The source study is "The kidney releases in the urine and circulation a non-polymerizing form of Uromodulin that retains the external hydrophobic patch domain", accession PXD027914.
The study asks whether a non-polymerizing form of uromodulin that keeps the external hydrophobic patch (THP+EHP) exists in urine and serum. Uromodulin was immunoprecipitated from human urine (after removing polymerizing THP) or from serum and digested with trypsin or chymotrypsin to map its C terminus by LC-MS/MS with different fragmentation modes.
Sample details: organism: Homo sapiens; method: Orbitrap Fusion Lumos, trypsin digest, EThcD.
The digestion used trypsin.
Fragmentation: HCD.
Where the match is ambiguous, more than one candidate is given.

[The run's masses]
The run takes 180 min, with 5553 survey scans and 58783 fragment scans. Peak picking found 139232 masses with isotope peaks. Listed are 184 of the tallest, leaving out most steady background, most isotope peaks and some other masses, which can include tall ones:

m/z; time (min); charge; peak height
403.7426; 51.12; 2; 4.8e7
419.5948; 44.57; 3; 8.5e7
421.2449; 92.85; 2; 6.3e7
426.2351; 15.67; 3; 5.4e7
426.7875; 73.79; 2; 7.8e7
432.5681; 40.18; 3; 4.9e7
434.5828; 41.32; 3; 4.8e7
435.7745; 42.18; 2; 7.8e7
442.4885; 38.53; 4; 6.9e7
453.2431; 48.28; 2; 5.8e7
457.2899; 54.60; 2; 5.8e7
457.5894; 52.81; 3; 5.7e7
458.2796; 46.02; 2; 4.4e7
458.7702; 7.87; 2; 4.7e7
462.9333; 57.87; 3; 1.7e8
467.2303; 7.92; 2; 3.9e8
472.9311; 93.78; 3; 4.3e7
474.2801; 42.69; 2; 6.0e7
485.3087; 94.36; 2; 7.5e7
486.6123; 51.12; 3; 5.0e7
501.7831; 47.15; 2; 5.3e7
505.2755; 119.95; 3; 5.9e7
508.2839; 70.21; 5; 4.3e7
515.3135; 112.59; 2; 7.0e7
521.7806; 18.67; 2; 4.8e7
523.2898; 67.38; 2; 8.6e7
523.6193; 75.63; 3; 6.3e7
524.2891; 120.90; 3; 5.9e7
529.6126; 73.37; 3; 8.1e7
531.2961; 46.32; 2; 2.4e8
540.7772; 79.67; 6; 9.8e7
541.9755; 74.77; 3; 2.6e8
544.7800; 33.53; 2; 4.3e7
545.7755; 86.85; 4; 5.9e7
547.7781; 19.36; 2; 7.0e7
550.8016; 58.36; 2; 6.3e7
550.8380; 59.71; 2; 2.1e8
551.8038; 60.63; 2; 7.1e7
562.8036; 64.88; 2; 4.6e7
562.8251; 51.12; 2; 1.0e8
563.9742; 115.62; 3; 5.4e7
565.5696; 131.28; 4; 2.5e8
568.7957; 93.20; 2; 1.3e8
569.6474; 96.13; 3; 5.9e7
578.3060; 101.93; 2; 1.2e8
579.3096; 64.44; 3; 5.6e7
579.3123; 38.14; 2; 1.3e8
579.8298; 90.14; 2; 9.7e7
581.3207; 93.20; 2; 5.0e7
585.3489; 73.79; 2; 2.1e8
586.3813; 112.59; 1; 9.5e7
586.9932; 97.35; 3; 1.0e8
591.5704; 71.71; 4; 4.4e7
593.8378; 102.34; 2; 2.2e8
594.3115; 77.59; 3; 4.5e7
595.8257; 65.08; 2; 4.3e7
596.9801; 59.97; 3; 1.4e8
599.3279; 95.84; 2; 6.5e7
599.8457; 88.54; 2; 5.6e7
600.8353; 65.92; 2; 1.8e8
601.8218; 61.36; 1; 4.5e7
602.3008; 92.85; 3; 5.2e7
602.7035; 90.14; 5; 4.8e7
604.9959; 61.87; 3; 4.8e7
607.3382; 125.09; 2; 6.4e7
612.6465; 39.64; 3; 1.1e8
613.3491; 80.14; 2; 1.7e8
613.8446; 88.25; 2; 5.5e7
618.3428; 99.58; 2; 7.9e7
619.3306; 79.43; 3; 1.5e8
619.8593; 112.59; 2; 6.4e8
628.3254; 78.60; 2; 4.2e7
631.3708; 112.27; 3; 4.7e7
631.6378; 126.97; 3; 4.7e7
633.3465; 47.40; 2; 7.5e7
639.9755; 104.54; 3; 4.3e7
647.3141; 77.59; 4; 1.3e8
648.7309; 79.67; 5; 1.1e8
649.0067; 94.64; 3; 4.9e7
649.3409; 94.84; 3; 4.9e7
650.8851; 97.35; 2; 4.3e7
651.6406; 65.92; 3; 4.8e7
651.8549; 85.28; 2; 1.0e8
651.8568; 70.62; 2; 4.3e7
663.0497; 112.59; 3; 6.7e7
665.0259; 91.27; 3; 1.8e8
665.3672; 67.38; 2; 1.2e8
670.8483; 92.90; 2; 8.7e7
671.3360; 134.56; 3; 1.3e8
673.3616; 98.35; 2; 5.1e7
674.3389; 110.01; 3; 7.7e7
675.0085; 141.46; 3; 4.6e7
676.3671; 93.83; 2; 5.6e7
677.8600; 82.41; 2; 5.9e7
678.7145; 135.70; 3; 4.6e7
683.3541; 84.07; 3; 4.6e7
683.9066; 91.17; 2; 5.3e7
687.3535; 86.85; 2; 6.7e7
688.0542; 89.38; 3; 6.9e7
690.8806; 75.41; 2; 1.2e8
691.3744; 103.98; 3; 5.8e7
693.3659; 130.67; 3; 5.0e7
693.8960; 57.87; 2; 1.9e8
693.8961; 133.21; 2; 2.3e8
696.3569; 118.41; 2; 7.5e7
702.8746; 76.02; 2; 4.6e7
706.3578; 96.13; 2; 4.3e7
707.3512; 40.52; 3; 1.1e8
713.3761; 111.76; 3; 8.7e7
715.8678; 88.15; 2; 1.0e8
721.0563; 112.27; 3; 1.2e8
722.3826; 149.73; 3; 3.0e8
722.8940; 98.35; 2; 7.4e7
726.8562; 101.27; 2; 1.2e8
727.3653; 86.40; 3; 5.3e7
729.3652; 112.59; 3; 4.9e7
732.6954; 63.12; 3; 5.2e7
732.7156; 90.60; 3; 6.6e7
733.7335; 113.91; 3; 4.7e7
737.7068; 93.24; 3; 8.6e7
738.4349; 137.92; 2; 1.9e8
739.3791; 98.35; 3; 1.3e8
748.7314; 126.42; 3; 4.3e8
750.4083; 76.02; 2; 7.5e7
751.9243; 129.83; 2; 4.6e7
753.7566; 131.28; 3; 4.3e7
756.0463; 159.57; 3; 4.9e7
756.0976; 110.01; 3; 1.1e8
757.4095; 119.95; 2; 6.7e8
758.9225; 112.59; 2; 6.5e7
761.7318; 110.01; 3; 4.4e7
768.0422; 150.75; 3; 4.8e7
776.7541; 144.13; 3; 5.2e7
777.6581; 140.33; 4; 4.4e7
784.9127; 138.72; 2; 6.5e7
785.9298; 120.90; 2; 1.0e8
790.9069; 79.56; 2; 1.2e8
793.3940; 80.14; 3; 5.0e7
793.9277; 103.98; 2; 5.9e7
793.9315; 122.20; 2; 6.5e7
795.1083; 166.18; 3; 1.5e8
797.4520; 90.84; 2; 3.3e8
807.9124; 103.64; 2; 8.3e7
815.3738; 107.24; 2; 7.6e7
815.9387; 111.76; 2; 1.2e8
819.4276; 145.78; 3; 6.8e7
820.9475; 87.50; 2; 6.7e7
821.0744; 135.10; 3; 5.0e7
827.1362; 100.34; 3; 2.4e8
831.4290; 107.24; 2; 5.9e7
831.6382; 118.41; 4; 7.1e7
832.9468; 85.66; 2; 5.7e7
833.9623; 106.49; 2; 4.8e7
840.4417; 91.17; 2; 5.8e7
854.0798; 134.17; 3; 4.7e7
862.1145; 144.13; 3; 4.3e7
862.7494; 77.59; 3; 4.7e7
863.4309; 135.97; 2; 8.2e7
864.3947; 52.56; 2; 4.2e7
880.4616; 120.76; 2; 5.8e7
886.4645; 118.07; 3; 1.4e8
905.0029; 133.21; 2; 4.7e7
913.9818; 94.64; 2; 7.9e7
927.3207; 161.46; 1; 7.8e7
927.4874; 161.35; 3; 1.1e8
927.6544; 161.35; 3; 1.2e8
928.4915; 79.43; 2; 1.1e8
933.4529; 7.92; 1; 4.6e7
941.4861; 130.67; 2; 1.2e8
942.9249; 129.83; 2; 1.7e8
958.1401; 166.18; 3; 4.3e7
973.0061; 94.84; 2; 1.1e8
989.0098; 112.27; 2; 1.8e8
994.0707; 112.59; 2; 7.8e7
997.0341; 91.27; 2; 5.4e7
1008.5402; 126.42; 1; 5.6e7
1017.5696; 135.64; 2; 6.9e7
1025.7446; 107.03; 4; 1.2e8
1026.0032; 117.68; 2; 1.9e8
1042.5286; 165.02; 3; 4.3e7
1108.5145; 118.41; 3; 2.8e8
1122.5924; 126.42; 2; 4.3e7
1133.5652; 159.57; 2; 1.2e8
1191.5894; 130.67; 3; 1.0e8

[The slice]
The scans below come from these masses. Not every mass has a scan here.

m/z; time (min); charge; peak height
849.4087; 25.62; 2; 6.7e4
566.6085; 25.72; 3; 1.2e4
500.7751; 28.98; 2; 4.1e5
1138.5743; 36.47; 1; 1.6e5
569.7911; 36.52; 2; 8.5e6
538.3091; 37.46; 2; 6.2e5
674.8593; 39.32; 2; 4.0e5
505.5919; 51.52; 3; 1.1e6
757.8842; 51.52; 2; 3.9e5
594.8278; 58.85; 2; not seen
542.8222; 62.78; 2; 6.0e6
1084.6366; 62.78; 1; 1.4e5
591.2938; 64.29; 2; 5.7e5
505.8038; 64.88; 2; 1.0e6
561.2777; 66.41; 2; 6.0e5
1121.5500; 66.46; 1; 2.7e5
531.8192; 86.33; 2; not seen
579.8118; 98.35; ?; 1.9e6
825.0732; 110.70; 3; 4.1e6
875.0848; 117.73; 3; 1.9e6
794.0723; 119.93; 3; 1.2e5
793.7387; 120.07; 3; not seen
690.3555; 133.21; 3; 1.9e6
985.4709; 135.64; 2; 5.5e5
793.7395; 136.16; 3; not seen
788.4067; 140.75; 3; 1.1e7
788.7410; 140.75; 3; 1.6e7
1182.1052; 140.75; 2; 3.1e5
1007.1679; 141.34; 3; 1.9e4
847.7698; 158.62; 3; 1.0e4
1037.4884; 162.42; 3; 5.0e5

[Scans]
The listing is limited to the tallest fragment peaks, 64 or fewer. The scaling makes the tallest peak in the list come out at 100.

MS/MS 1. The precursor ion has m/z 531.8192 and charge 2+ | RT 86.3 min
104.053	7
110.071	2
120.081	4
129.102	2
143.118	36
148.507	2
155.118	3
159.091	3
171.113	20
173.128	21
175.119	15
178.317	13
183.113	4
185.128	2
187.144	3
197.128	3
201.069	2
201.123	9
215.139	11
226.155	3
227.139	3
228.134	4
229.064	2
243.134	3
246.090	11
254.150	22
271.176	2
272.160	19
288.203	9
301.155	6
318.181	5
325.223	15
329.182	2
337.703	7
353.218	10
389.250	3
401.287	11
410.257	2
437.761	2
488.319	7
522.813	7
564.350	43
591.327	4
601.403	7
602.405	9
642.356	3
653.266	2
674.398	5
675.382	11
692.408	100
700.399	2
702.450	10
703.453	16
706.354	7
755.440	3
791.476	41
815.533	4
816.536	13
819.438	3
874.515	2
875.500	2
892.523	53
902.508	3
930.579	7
Putative peptide: GLTVQYLLR, 0.99
Identified fragments:
143.12,a2
171.11,b2
173.13,internal TV-CO
175.12,y1
183.11,internal TV-H2O
187.14,internal LT-CO
197.13,internal LT-H2O
201.12,internal TV
215.14,internal LT
228.13,internal VQ
254.15,b3-H2O
271.18,y2-NH3
272.16,b3
288.20,y2
329.18,internal TVQ
353.22,b4-H2O
401.29,y3
437.76,y7-H2O++
522.81,parent-H2O++
564.35,y4
675.38,y5-NH3
692.41,y5
791.48,y6
874.52,y7-H2O
875.50,y7-NH3
892.52,y7

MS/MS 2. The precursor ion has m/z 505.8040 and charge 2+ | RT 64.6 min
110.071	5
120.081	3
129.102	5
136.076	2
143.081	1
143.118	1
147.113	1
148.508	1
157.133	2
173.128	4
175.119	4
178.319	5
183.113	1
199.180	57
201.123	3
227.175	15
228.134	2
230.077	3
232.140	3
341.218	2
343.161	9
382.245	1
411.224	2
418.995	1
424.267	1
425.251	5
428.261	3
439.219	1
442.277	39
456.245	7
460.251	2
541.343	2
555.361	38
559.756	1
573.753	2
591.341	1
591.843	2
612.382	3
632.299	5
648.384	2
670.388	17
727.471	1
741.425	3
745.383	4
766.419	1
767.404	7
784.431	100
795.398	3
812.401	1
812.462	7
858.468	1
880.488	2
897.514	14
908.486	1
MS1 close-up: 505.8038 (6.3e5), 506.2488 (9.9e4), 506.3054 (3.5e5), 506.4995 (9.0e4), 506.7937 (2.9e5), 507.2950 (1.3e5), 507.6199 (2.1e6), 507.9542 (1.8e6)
Putative peptide: IINDLPLGR, 0.99
Identified fragments:
175.12,y1
199.18,a2
227.18,b2
228.13,internal IN
230.08,internal ND
232.14,y2
341.22,b3
343.16,internal IND
424.27,y4-H2O
425.25,y4-NH3
439.22,b4-NH3
442.28,y4
456.25,b4
555.36,y5
670.39,y6
766.42,y7-H2O
767.40,y7-NH3
784.43,y7
880.49,y8-NH3
897.51,y8

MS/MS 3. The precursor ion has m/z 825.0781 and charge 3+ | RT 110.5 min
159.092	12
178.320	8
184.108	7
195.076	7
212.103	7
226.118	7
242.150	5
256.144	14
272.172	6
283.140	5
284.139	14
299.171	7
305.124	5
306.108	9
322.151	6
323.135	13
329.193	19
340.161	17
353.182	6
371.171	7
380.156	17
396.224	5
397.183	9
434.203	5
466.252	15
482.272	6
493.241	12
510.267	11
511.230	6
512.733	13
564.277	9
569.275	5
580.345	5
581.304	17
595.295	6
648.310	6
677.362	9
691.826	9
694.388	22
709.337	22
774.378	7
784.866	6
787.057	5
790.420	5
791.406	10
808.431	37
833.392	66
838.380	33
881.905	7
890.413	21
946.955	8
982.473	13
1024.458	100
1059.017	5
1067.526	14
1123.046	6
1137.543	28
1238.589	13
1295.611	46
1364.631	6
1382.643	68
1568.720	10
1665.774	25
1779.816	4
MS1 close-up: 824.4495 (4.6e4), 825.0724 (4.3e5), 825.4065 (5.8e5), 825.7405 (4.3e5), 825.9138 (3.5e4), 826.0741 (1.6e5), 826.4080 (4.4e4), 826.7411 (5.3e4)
Putative peptide: NPQGLALNPWSGTIWENEHGPR, 0.70; NPQGLALNPWSGTLWENEHGPR, 0.20
Identified fragments for the first candidate:
159.09,imm. W
184.11,a2
195.08,b2-NH3
212.10,b2
226.12,internal PQ
242.15,internal GLA
256.14,internal PW-CO
272.17,y2
283.14,internal PQG
284.14,internal PW
299.17,internal QGL
322.15,b3-H2O
323.14,b3-NH3
329.19,y3
340.16,b3
371.17,internal PWS
380.16,b4-NH3
396.22,internal PQGL
397.18,b4
466.25,y4
482.27,a5
493.24,b5-NH3
510.27,b5
512.73,y8++
564.28,b6-NH3
569.28,y9++
580.35,internal PQGLAL
581.30,b6
595.30,y5
648.31,y11++
677.36,b7-NH3
691.83,y12++
694.39,b7
709.34,y6
784.87,y13++
787.06,y21+++
790.42,b8-H2O
791.41,b8-NH3
808.43,b8
833.39,y14++
838.38,y7
881.91,y15-NH3++
890.41,y15++
946.96,y16++
982.47,y17++
1024.46,y8
1059.02,y19-NH3++
1067.53,y19++
1123.05,y20-NH3++
1137.54,y9
1238.59,y10
1295.61,y11
1364.63,y12-H2O
1382.64,y12
1568.72,y13
1665.77,y14
1779.82,y15

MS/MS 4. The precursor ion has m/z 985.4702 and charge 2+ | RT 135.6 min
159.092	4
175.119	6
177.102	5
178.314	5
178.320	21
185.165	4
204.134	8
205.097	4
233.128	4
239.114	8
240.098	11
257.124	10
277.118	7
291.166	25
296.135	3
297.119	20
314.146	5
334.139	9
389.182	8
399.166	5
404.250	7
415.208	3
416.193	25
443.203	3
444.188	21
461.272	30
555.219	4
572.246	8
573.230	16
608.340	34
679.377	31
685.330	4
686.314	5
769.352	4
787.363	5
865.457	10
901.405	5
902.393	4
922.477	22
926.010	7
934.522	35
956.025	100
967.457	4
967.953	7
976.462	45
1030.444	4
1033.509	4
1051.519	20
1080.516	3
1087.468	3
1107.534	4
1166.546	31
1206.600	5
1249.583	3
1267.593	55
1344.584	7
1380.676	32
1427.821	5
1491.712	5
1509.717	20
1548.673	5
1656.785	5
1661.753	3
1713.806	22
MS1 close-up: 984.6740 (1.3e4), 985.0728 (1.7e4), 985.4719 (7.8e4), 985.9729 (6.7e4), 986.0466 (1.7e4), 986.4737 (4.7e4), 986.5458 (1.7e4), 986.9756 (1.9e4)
Putative peptide: QQGFELTDEGWAFGLSGK, 0.99
Identified fragments:
159.09,imm. W
177.10,internal GF-CO
204.13,y2
205.10,internal GF
239.11,b2-H2O
240.10,b2-NH3
257.12,b2
277.12,internal FE
291.17,y3
296.14,b3-H2O
297.12,b3-NH3
314.15,b3
334.14,internal GFE
404.25,y4
443.20,b4-H2O
444.19,b4-NH3
461.27,y5
572.25,b5-H2O
573.23,b5-NH3
608.34,y6
679.38,y7
685.33,b6-H2O
686.31,b6-NH3
787.36,b7-NH3
865.46,y8
901.41,b8-H2O
902.39,b8-NH3
922.48,y9
976.46,parent-H2O++
1030.44,b9-H2O
1033.51,y10-H2O
1051.52,y10
1087.47,b10-H2O
1166.55,y11
1249.58,y12-H2O
1267.59,y12
1344.58,b12-H2O
1380.68,y13
1491.71,y14-H2O
1509.72,y14
1548.67,b14-H2O
1656.79,y15
1661.75,b15-H2O
1713.81,y16

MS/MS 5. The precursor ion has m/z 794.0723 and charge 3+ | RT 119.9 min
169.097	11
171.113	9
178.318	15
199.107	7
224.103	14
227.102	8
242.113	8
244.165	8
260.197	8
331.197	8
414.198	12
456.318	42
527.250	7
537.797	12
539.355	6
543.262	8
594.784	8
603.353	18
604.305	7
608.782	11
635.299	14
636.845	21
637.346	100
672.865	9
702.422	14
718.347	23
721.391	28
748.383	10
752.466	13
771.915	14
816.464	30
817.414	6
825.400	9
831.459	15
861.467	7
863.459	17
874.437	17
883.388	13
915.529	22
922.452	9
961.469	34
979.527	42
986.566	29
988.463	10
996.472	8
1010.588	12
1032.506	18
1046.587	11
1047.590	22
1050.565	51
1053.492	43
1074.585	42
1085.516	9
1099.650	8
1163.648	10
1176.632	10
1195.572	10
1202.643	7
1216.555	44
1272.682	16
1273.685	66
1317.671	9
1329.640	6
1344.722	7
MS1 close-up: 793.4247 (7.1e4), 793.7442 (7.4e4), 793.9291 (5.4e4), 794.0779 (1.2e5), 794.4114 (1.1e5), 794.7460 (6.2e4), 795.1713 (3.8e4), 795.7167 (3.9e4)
Putative peptide: MPHQAGFNLGYIAYNVM[+15.9949]PVIK with an M+1 precursor, 0.99
Identified fragments:
260.20,y2
456.32,y4
527.25,b10++
539.36,y5-CH4SO
603.35,y5
608.78,b11++
702.42,y6
752.47,y7-CH4SO
816.46,y7
883.39,b8
915.53,y8-CH4SO
979.53,y8
986.57,y9-CH4SO
996.47,b9
1050.57,y9
1053.49,b10
1099.65,y10-CH4SO
1163.65,y10
1216.56,b11
1329.64,b12

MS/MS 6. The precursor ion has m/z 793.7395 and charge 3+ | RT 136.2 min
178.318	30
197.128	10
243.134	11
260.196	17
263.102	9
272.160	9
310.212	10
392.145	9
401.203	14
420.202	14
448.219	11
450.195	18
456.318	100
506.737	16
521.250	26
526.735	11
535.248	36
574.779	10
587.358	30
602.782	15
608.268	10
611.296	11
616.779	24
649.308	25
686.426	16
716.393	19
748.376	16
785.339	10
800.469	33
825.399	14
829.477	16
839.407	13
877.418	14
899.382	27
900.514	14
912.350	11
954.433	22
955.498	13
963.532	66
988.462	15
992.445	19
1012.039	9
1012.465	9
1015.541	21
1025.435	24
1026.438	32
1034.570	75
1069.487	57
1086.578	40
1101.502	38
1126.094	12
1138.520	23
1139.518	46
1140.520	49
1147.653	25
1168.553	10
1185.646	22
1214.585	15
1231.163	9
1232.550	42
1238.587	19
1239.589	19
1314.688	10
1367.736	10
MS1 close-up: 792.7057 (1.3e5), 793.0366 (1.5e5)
Putative peptide: M[+15.9949]PHQAGFNLGYIAYNVMPVIK, 0.99
Identified fragments:
197.13,internal PV
260.20,y2
310.21,internal PVI
448.22,internal NLGY
450.20,b8++
456.32,y4
506.74,b9++
526.74,b10-NH3++
535.25,b10++
587.36,y5
608.27,b11-NH3++
616.78,b11++
686.43,y6
785.34,b7
800.47,y7
899.38,b8
963.53,y8
1012.47,b9
1034.57,y9
1069.49,b10
1147.65,y10
1168.55,b11-CH4SO
1232.55,b11
1367.74,y12
Apparently also in the isolation window: ELC[+57.0215]DAHDALLVFDEVQTGMGR (3+, m/z 792.71): b2 243.13, y4 420.20, y5 521.25, y6 649.31, y7 748.38, y8 877.42, b8 912.35, y9 992.45, b9 1025.44, b10 1138.52, y10 1139.52, y11 1238.59

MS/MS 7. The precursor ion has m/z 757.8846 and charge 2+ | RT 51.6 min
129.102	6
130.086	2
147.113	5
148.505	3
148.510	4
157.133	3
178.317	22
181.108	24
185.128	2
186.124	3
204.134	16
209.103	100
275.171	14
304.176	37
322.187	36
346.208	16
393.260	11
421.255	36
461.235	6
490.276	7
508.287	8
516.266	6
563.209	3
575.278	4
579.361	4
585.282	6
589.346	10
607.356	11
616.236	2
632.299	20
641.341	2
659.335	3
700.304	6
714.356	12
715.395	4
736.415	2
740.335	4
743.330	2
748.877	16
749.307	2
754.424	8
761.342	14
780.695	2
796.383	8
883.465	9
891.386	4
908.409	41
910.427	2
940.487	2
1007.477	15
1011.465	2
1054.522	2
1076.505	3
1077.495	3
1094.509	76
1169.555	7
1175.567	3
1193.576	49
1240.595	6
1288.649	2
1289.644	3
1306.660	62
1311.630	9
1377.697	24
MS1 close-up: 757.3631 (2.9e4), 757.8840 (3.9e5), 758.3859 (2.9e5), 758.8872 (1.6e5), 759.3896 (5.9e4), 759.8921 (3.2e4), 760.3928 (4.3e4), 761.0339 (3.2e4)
Putative peptide: HALVSVFEGNDAAGK, 0.99
Identified fragments:
129.10,y1-H2O
130.09,y1-NH3
147.11,y1
157.13,internal AL-CO
181.11,a2
185.13,internal AL
186.12,y2-H2O
204.13,y2
209.10,b2
275.17,y3
304.18,b3-H2O
322.19,b3
346.21,y4
393.26,a4
421.26,b4
461.24,y5
490.28,b5-H2O
508.29,b5
575.28,y6
579.36,a6
585.28,b11++
589.35,b6-H2O
607.36,b6
632.30,y7
736.42,b7-H2O
743.33,y8-H2O
748.88,parent-H2O++
754.42,b7
761.34,y8
883.47,b8
891.39,y9-NH3
908.41,y9
940.49,b9
1007.48,y10
1054.52,b10
1076.51,y11-H2O
1094.51,y11
1169.56,b11
1175.57,y12-H2O
1193.58,y12
1240.60,b12
1288.65,y13-H2O
1289.64,y13-NH3
1306.66,y13
1311.63,b13
1377.70,y14

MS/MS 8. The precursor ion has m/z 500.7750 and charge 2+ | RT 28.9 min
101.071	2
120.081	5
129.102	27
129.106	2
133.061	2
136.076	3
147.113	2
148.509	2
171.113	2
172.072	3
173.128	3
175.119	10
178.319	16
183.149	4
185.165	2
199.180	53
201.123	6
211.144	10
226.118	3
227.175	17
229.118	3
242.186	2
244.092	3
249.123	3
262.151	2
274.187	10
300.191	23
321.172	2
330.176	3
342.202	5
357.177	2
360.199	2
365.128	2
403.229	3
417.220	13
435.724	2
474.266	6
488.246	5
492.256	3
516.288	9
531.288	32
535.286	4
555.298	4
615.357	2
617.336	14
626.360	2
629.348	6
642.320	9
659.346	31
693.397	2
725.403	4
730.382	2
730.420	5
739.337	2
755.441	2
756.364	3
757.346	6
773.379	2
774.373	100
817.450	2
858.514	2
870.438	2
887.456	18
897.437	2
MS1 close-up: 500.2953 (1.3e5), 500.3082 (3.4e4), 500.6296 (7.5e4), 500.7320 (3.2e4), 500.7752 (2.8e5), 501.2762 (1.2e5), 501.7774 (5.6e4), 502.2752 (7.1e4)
Putative peptide: LLDQGAEVR, 0.75; LIDQGAEVR, 0.25
Identified fragments for the first candidate:
101.07,imm. Q
175.12,y1
199.18,a2
201.12,internal LD-CO
227.18,b2
229.12,internal LD
244.09,internal DQ
274.19,y2
321.17,y6-H2O++
330.18,y6++
342.20,b3
357.18,internal LDQ
403.23,y3
474.27,y4
492.26,parent-NH3++
531.29,y5
642.32,y6-NH3
659.35,y6
756.36,y7-H2O
757.35,y7-NH3
774.37,y7
870.44,y8-NH3
887.46,y8

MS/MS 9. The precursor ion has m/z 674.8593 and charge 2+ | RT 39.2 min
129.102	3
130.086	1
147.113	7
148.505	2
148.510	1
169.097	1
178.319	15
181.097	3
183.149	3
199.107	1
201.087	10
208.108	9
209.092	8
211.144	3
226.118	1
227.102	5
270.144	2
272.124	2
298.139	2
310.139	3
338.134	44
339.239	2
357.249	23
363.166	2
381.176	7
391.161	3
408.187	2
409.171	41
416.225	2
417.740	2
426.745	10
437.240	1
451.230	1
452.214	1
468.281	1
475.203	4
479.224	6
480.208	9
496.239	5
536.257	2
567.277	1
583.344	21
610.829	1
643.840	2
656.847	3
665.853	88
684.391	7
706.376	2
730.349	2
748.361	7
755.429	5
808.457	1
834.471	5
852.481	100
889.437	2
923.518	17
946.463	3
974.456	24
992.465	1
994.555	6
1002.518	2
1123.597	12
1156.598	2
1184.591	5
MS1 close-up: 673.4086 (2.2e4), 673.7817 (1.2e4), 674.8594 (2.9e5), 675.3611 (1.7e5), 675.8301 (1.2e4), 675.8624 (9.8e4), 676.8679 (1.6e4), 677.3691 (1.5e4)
Putative peptide: QPEAAPATPEPIK, 0.99
Identified fragments:
129.10,y1-H2O
130.09,y1-NH3
147.11,y1
169.10,internal AP
181.10,internal TP-H2O
183.15,internal PI-CO
199.11,internal TP
201.09,internal EA
208.11,b2-H2O
209.09,b2-NH3
211.14,internal PI
226.12,b2
227.10,internal PE
270.14,internal PAT
272.12,internal EAA
298.14,internal PEA
338.13,b3-NH3
339.24,y3-H2O
357.25,y3
408.19,b4-H2O
409.17,b4-NH3
417.74,y8-H2O++
426.75,y8++
437.24,internal PEPI
468.28,y4-H2O
479.22,b5-H2O
480.21,b5-NH3
496.24,internal PATPE
583.34,y5
610.83,y12++
665.85,parent-H2O++
684.39,y6
748.36,b8-H2O
755.43,y7
834.47,y8-H2O
852.48,y8
923.52,y9
974.46,b10-H2O
992.47,b10
994.56,y10
1123.60,y11
1184.59,b12-H2O

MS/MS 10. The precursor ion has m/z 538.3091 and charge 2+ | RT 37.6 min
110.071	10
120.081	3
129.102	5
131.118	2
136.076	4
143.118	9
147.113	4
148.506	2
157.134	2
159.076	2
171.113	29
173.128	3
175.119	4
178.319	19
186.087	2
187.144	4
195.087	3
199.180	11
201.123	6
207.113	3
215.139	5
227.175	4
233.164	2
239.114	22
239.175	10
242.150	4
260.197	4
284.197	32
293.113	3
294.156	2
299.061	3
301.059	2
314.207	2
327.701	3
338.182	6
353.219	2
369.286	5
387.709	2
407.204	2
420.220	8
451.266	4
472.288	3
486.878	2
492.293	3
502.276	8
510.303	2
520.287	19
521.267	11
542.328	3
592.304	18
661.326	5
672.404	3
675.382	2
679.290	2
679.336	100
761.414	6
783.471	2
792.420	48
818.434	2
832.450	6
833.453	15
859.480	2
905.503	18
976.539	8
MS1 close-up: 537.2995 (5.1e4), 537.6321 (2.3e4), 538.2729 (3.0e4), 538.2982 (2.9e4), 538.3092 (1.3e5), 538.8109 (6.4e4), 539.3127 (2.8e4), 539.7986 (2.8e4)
Putative peptide: VALISATGSTR, 0.99
Identified fragments:
143.12,a2
159.08,internal SA
171.11,b2
173.13,internal IS-CO
175.12,y1
199.18,internal LI-CO
201.12,internal IS
227.18,internal LI
284.20,b3
314.21,internal LIS
387.71,y8-H2O++
420.22,y4
521.27,y5
592.30,y6
661.33,y7-H2O
679.34,y7
792.42,y8
905.50,y9
976.54,y10

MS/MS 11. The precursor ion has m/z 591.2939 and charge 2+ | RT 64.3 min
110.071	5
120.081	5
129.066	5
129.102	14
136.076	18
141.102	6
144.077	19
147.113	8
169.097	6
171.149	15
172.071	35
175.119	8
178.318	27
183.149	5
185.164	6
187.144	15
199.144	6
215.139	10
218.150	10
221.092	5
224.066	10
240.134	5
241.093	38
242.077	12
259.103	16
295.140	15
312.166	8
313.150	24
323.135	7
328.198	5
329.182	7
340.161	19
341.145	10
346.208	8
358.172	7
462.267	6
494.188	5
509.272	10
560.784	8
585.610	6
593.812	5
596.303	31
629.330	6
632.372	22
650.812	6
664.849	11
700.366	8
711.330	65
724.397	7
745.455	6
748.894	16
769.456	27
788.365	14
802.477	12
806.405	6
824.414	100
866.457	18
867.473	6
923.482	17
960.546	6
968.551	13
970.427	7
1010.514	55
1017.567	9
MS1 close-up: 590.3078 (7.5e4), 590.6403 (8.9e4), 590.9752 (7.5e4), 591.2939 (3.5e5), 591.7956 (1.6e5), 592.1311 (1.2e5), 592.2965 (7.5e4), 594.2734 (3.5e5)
Putative peptide: [+43.0058]-QSVLDSYQAK, 0.85
Identified fragments:
129.10,y1-H2O
136.08,imm. Y
144.08,a1
147.11,y1
172.07,b1
218.15,y2
241.09,b2-H2O
242.08,b2-NH3
259.10,b2
328.20,y3-H2O
329.18,y3-NH3
340.16,b3-H2O
341.15,b3-NH3
346.21,y3
358.17,b3
494.19,internal DSYQ
509.27,y4
596.30,y5
711.33,y6
806.41,y7-H2O
824.41,y7
923.48,y8
1010.51,y9

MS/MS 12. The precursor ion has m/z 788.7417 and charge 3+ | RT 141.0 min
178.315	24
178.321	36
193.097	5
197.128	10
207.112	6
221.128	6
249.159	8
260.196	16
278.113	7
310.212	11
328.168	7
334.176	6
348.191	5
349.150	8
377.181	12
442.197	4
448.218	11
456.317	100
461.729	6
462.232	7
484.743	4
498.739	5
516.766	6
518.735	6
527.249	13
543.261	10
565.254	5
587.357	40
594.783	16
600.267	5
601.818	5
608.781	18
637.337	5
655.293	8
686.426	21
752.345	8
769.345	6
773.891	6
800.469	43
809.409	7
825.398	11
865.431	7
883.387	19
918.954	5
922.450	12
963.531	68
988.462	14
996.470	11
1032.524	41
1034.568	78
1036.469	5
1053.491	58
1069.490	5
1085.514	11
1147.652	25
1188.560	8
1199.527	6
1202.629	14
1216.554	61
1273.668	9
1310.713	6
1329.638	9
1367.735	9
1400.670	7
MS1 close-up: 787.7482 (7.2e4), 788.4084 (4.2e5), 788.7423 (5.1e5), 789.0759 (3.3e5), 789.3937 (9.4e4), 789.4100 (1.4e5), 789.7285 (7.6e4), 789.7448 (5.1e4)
Putative peptide: MPHQAGFNLGYIAYNVMPVIK with an M+1 precursor, 0.99
Identified fragments:
197.13,internal PV
260.20,y2
278.11,internal YN
310.21,internal PVI
328.17,internal VMP
334.18,internal LGY
348.19,internal YIA
349.15,internal AYN
377.18,internal YNV
442.20,b8++
448.22,internal NLGY
456.32,y4
462.23,internal IAYN
498.74,b9++
518.74,b10-NH3++
527.25,b10++
565.25,b5
587.36,y5
600.27,b11-NH3++
608.78,b11++
686.43,y6
769.35,b7
800.47,y7
883.39,b8
963.53,y8
996.47,b9
1034.57,y9
1036.47,b10-NH3
1053.49,b10
1147.65,y10
1188.56,a11
1199.53,b11-NH3
1216.55,b11
1310.71,y11
1329.64,b12
1367.74,y12
1400.67,b13

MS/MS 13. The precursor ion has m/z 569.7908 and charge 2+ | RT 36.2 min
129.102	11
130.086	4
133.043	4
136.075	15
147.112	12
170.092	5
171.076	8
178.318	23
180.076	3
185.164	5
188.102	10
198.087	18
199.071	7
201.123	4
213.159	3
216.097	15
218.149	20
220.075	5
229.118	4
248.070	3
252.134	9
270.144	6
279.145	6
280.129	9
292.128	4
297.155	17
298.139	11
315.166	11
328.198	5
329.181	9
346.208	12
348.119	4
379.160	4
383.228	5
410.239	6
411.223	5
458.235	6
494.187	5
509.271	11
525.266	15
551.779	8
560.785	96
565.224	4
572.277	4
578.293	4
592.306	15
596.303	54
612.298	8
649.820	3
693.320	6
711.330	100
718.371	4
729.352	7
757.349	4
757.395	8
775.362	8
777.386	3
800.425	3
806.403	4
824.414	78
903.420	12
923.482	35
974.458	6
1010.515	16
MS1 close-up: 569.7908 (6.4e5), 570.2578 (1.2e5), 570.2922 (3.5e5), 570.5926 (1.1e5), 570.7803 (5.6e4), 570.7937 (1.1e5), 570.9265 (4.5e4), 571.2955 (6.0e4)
Relative to scan 11, the neutral mass is about 43.01 Da lighter. The peaks in common include scan 11's y2, y3, y4, y5, y6, y7, y8 and y9. Shifted by that mass: that scan's b2 to 216.10, b3 to 315.17.
Putative peptide: QSVLDSYQAK, 0.99
Identified fragments:
129.10,y1-H2O
130.09,y1-NH3
136.08,imm. Y
147.11,y1
185.16,internal VL-CO
188.10,a2
198.09,b2-H2O
199.07,b2-NH3
201.12,y2-NH3
213.16,internal VL
216.10,b2
218.15,y2
229.12,internal LD
292.13,internal YQ
297.16,b3-H2O
298.14,b3-NH3
315.17,b3
328.20,y3-H2O
329.18,y3-NH3
346.21,y3
379.16,internal SYQ
410.24,b4-H2O
411.22,b4-NH3
494.19,internal DSYQ
509.27,y4
525.27,b5-H2O
560.79,parent-H2O++
578.29,y5-H2O
596.30,y5
612.30,b6-H2O
693.32,y6-H2O
711.33,y6
775.36,b7-H2O
806.40,y7-H2O
824.41,y7
903.42,b8-H2O
923.48,y8
974.46,b9-H2O
1010.52,y9

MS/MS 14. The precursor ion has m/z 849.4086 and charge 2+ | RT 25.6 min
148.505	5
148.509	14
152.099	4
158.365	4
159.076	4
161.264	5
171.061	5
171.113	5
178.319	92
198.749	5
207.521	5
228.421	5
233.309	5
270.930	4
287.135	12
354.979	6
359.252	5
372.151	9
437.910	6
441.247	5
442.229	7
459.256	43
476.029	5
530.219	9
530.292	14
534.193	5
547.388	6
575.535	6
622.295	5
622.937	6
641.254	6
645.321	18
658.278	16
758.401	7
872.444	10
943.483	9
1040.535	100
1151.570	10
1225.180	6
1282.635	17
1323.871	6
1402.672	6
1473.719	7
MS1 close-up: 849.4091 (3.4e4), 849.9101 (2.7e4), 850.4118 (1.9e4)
Putative peptide: SAQENQPANIDAPTNK, 0.99
Identified fragments:
159.08,b2
287.14,b3
372.15,internal QEN
441.25,y4-H2O
442.23,y4-NH3
459.26,y4
530.22,b5
530.29,y5
641.25,b6-NH3
645.32,y6
658.28,b6
758.40,y7
872.44,y8
943.48,y9
1040.54,y10
1151.57,y11-NH3
1282.64,y12

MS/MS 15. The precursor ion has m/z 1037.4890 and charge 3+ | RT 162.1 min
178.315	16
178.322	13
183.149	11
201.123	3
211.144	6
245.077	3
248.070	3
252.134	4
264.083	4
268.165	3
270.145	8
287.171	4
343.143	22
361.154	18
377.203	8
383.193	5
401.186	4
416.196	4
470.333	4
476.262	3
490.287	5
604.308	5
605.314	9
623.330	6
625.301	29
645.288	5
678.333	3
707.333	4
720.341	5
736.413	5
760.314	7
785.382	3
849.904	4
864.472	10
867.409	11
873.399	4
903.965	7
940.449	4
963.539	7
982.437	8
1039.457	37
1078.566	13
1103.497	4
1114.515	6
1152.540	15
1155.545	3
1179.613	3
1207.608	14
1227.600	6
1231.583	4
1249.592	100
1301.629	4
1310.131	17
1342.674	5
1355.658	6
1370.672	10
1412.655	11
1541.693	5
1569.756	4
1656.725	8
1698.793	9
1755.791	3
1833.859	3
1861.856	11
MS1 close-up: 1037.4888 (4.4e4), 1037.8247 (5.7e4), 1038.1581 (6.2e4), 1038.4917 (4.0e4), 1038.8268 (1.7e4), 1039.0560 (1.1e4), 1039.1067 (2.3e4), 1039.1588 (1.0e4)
Putative peptide: LSC[+57.0215]MPGIAHFLQVDEYPLGDFDDITEK, 0.99
Identified fragments:
183.15,internal PL-CO
201.12,b2
211.14,internal PL
245.08,internal DE
248.07,internal SC[+57.0215]
268.17,internal PGI
343.14,b3-H2O
361.15,b3
377.20,y3
383.19,internal PLGD
476.26,internal PGIAH
490.29,y4
605.31,y5
623.33,internal PGIAHF
625.30,y11++
645.29,internal PLGDFD
678.33,b12++
720.34,y6
785.38,b14++
849.90,b15++
867.41,y7
982.44,y8
1039.46,y9
1114.52,b10
1152.54,y10
1227.60,b11
1231.58,y11-H2O
1249.59,y11
1301.63,y23-NH3++
1310.13,y23++
1355.66,b12
1412.66,y12
1541.69,y13
1569.76,b14
1656.73,y14
1698.79,b15
1755.79,y15
1833.86,a16
1861.86,b16

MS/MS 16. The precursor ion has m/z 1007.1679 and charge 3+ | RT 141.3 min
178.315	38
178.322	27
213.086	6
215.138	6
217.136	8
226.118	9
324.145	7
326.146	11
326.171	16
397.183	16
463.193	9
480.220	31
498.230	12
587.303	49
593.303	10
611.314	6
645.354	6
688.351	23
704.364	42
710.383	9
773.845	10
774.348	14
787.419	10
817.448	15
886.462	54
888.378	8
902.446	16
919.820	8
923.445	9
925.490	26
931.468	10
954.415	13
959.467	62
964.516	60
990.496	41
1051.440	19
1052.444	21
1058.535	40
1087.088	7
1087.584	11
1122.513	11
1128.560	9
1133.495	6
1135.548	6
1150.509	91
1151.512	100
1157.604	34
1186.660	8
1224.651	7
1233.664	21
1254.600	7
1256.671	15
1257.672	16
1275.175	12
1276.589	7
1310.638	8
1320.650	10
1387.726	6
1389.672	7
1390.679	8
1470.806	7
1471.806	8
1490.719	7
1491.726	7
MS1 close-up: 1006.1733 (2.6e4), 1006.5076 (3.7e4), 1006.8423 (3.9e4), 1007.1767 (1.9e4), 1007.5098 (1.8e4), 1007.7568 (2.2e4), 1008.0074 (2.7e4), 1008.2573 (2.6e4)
Putative peptide: HWYQSWYVPNNATLVVVGDVTPDEVK with an M+3 precursor, 0.85; HWYQSWYVPN[+0.9840]NATLVVVGDVTPDEVK with an M+2 precursor, 0.05
Identified fragments for the first candidate:
324.15,b2
326.15,internal PNN
397.18,internal PNNA
498.23,internal PNNAT
587.30,y5
611.31,internal PNNATL
688.35,y6
773.85,b12++
774.35,b12++ 13C
787.42,y7
888.38,b6
902.45,y8
959.47,y9
1051.44,b7
1052.44,b7 13C
1058.54,y10
1122.51,a8
1150.51,b8
1151.51,b8 13C
1157.60,y11
1256.67,y12
1257.67,y12 13C
1470.81,y14
1471.81,y14 13C

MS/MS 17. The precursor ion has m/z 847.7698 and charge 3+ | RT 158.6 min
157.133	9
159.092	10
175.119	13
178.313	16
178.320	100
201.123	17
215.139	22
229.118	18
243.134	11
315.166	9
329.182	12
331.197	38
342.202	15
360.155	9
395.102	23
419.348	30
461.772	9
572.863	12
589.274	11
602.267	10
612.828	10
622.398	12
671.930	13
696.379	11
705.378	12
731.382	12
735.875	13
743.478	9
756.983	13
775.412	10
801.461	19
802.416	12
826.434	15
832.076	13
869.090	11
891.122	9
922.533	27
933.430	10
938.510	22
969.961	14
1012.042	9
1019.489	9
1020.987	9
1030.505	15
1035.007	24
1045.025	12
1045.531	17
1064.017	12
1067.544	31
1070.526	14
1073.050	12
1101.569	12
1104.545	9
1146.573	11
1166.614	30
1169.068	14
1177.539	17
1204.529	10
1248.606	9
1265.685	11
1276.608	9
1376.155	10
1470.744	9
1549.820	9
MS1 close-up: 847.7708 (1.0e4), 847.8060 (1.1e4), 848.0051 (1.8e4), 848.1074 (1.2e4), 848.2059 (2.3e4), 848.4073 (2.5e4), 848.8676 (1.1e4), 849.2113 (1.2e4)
Putative peptide: no reliable match

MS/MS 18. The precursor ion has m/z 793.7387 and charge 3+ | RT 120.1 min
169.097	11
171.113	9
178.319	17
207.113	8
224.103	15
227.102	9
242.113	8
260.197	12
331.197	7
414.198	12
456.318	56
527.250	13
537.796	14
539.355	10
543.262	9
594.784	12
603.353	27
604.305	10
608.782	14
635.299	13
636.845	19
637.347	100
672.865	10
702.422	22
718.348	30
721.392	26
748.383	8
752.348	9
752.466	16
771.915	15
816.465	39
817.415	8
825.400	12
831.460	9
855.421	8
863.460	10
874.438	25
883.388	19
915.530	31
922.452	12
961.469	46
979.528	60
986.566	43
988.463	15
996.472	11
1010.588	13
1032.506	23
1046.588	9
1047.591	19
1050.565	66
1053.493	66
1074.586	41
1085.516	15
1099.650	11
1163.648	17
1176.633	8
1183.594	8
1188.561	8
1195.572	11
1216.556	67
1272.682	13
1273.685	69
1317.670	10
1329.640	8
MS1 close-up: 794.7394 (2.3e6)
Putative peptide: MPHQAGFNLGYIAYNVM[+15.9949]PVIK, 0.99
Identified fragments:
260.20,y2
456.32,y4
527.25,b10++
539.36,y5-CH4SO
603.35,y5
608.78,b11++
702.42,y6
752.47,y7-CH4SO
816.47,y7
883.39,b8
915.53,y8-CH4SO
979.53,y8
986.57,y9-CH4SO
996.47,b9
1050.57,y9
1053.49,b10
1099.65,y10-CH4SO
1163.65,y10
1188.56,a11
1216.56,b11
1329.64,b12

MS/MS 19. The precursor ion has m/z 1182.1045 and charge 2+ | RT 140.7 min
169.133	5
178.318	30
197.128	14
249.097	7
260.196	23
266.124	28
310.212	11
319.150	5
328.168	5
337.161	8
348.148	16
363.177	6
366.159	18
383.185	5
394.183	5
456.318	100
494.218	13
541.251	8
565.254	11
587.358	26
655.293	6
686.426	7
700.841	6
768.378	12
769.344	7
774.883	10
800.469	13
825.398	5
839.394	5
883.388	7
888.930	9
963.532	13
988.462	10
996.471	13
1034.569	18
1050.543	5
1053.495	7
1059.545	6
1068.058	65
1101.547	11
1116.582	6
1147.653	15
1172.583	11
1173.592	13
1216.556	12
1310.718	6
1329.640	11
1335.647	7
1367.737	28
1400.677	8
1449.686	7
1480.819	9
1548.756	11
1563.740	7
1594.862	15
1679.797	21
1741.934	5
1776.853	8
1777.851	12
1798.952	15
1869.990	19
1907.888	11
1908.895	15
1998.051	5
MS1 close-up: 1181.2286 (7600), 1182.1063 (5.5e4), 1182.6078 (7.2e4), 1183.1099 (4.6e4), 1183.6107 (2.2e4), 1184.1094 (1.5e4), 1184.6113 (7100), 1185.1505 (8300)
Relative to scan 18, the neutral mass is about 16.00 Da lighter. Shared peaks include scan 18's b8, b9, b10, b11, b12, y2 and y4. Shifted by that mass: scan 18's y5 to 587.36, y6 to 686.43, y7 to 800.47, y8 to 963.53, y9 to 1034.57.
Putative peptide: MPHQAGFNLGYIAYNVMPVIK, 0.99
Identified fragments:
169.13,internal PV-CO
197.13,internal PV
260.20,y2
266.12,internal HQ
310.21,internal PVI
328.17,internal VMP
337.16,internal HQA
348.15,b3-H2O
363.18,internal PHQ
366.16,b3
394.18,internal HQAG
456.32,y4
494.22,b4
565.25,b5
587.36,y5
686.43,y6
700.84,b13++
769.34,b7
800.47,y7
839.39,b15++
883.39,b8
888.93,b16++
963.53,y8
996.47,b9
1034.57,y9
1053.50,b10
1059.55,y19-NH3++
1068.06,y19++
1116.58,y20++
1147.65,y10
1173.59,parent-NH3++
1216.56,b11
1310.72,y11
1329.64,b12
1367.74,y12
1400.68,b13
1480.82,y13
1563.74,b14
1594.86,y14
1741.93,y15
1776.85,b16
1777.85,b16 13C
1798.95,y16
1869.99,y17
1907.89,b17
1908.90,b17 13C
1998.05,y18

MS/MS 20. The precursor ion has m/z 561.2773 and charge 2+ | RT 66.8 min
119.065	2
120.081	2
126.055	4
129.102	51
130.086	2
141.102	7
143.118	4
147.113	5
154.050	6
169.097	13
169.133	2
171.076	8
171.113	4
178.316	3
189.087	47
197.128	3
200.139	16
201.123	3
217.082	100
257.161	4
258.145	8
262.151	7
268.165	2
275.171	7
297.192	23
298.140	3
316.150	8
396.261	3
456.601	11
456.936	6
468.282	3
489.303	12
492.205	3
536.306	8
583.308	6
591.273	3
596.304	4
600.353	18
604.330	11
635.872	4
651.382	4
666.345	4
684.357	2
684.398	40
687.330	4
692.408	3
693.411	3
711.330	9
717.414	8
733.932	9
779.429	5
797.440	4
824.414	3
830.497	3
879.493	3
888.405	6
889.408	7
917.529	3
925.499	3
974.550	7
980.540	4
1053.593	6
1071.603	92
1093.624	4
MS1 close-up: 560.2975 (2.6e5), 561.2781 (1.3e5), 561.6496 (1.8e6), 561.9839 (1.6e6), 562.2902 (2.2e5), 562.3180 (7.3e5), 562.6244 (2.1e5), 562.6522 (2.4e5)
Compared with scan 13, this peptide measures about 17.03 Da lighter. The peaks in common include scan 13's y1, y5, y6 and y7. Shifted by that mass: that scan's b3 to 298.14.
Putative peptide: [-17.0265]-QSVLDSYQAK, 0.85
Identified fragments:
129.10,y1-H2O
130.09,y1-NH3
147.11,y1
171.08,a2
200.14,y2-H2O
201.12,y2-NH3
298.14,b3
596.30,y5
711.33,y6
824.41,y7
Apparently also in the isolation window: SEVPAKPGSLLDTIQK (3+, m/z 561.65): b2 217.08, y2 275.17, b3 316.15, y4 489.30, y5 604.33, y6 717.41, y7 830.50, y8 917.53, y9 974.55, y10 1071.60

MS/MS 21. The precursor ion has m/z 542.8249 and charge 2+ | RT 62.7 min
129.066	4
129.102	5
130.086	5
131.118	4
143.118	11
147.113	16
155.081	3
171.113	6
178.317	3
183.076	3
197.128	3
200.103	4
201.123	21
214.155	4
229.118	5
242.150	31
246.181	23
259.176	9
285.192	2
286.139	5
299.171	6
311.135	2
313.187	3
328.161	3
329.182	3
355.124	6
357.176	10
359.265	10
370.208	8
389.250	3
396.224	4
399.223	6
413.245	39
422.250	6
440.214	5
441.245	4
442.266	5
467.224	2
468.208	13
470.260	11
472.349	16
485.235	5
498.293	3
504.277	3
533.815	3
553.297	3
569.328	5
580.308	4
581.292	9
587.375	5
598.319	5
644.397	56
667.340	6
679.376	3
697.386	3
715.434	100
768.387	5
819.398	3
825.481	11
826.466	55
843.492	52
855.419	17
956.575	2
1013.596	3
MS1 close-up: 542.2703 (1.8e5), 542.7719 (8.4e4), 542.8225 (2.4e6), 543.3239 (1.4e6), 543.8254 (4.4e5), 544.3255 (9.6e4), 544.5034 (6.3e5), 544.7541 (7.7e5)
Putative peptide: AGIQAGDLIVK, 0.99
Identified fragments:
129.07,b2
129.10,y1-H2O
130.09,y1-NH3
143.12,internal GI-CO
147.11,y1
171.11,internal GI
200.10,internal QA
201.12,internal DL-CO
214.16,a3
229.12,internal DL
242.15,b3
246.18,y2
286.14,internal GDL
299.17,internal GIQ
313.19,internal IQA
357.18,internal AGDL
359.27,y3
370.21,b4
399.22,internal GDLI
413.25,y8-H2O++
422.25,y8++
441.25,b5
472.35,y4
498.29,y10-H2O++
533.82,parent-H2O++
587.38,y5
644.40,y6
715.43,y7
825.48,y8-H2O
826.47,y8-NH3
843.49,y8
956.58,y9
1013.60,y10

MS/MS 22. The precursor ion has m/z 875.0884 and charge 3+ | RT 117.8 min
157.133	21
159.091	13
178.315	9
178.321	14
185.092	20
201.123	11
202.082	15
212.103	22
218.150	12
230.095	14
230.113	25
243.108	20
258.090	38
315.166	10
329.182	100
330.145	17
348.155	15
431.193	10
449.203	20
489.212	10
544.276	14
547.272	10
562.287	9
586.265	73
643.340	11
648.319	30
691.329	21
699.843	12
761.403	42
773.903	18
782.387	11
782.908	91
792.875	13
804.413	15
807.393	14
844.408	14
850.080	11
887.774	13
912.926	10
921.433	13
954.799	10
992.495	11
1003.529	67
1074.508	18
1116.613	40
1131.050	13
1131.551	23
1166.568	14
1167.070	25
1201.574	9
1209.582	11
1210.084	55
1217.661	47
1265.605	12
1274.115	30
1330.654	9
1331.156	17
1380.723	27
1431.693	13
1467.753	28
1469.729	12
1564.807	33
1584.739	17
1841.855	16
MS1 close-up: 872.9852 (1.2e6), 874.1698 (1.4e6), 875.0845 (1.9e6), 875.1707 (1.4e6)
Putative peptide: TQIEATC[+57.0215]RNPNLADWAPVPC[+57.0215]PNV, 0.90
Identified fragments:
159.09,imm. W
212.10,b2-H2O
230.11,b2
329.18,y3
489.21,y4
586.27,y5
691.33,b12-NH3++
699.84,b12++
782.39,y7
792.88,b14++
912.93,b16-NH3++
921.43,b16++
1074.51,b9
1584.74,b14
1841.86,b16

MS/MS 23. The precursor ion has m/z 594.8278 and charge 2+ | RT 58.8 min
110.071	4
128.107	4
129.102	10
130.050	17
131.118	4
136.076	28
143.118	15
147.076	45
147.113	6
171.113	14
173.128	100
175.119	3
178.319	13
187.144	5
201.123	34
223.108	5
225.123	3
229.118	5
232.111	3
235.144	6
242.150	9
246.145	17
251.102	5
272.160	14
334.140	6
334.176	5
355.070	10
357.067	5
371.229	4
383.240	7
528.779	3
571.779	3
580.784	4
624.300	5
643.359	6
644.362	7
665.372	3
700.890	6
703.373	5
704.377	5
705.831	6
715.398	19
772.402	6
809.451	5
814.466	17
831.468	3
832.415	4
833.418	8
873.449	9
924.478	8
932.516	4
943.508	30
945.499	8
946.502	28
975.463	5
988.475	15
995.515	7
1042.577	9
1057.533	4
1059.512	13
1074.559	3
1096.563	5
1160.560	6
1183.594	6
Putative peptide: KISDSLAVEVQ, 0.99
Identified fragments:
130.05,y1-NH3
147.08,y1
229.12,y2-NH3
246.15,y2
272.16,internal SLA
371.23,internal SLAV
644.36,b6
715.40,b7
814.47,b8
943.51,b9
1042.58,b10

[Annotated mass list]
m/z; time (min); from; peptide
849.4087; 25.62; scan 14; SAQENQPANIDAPTNK
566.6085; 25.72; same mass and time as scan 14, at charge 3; SAQENQPANIDAPTNK
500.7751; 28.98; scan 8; LLDQGAEVR (I or L uncertain)
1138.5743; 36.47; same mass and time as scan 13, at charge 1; QSVLDSYQAK
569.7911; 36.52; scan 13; QSVLDSYQAK
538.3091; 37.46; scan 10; VALISATGSTR
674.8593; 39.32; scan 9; QPEAAPATPEPIK
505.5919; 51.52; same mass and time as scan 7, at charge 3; HALVSVFEGNDAAGK
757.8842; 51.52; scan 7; HALVSVFEGNDAAGK
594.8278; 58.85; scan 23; KISDSLAVEVQ
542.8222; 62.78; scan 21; AGIQAGDLIVK
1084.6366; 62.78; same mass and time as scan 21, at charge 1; AGIQAGDLIVK
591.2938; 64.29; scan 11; [+43.0058]-QSVLDSYQAK
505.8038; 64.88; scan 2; IINDLPLGR
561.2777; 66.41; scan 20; [-17.0265]-QSVLDSYQAK
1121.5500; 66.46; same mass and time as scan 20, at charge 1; [-17.0265]-QSVLDSYQAK
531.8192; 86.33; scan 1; GLTVQYLLR
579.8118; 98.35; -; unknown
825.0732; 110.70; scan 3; NPQGLALNPWSGTIWENEHGPR (I or L uncertain)
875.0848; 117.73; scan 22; TQIEATC[+57.0215]RNPNLADWAPVPC[+57.0215]PNV
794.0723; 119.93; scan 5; MPHQAGFNLGYIAYNVM[+15.9949]PVIK with an M+1 precursor
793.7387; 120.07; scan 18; MPHQAGFNLGYIAYNVM[+15.9949]PVIK
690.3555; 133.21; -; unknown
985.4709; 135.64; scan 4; QQGFELTDEGWAFGLSGK
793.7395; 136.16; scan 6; M[+15.9949]PHQAGFNLGYIAYNVMPVIK
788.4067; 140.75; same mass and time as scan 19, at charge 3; MPHQAGFNLGYIAYNVMPVIK
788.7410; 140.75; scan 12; MPHQAGFNLGYIAYNVMPVIK with an M+1 precursor
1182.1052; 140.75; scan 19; MPHQAGFNLGYIAYNVMPVIK
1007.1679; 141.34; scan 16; HWYQSWYVPNNATLVVVGDVTPDEVK with an M+3 precursor
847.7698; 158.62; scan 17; unknown
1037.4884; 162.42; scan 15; LSC[+57.0215]MPGIAHFLQVDEYPLGDFDDITEK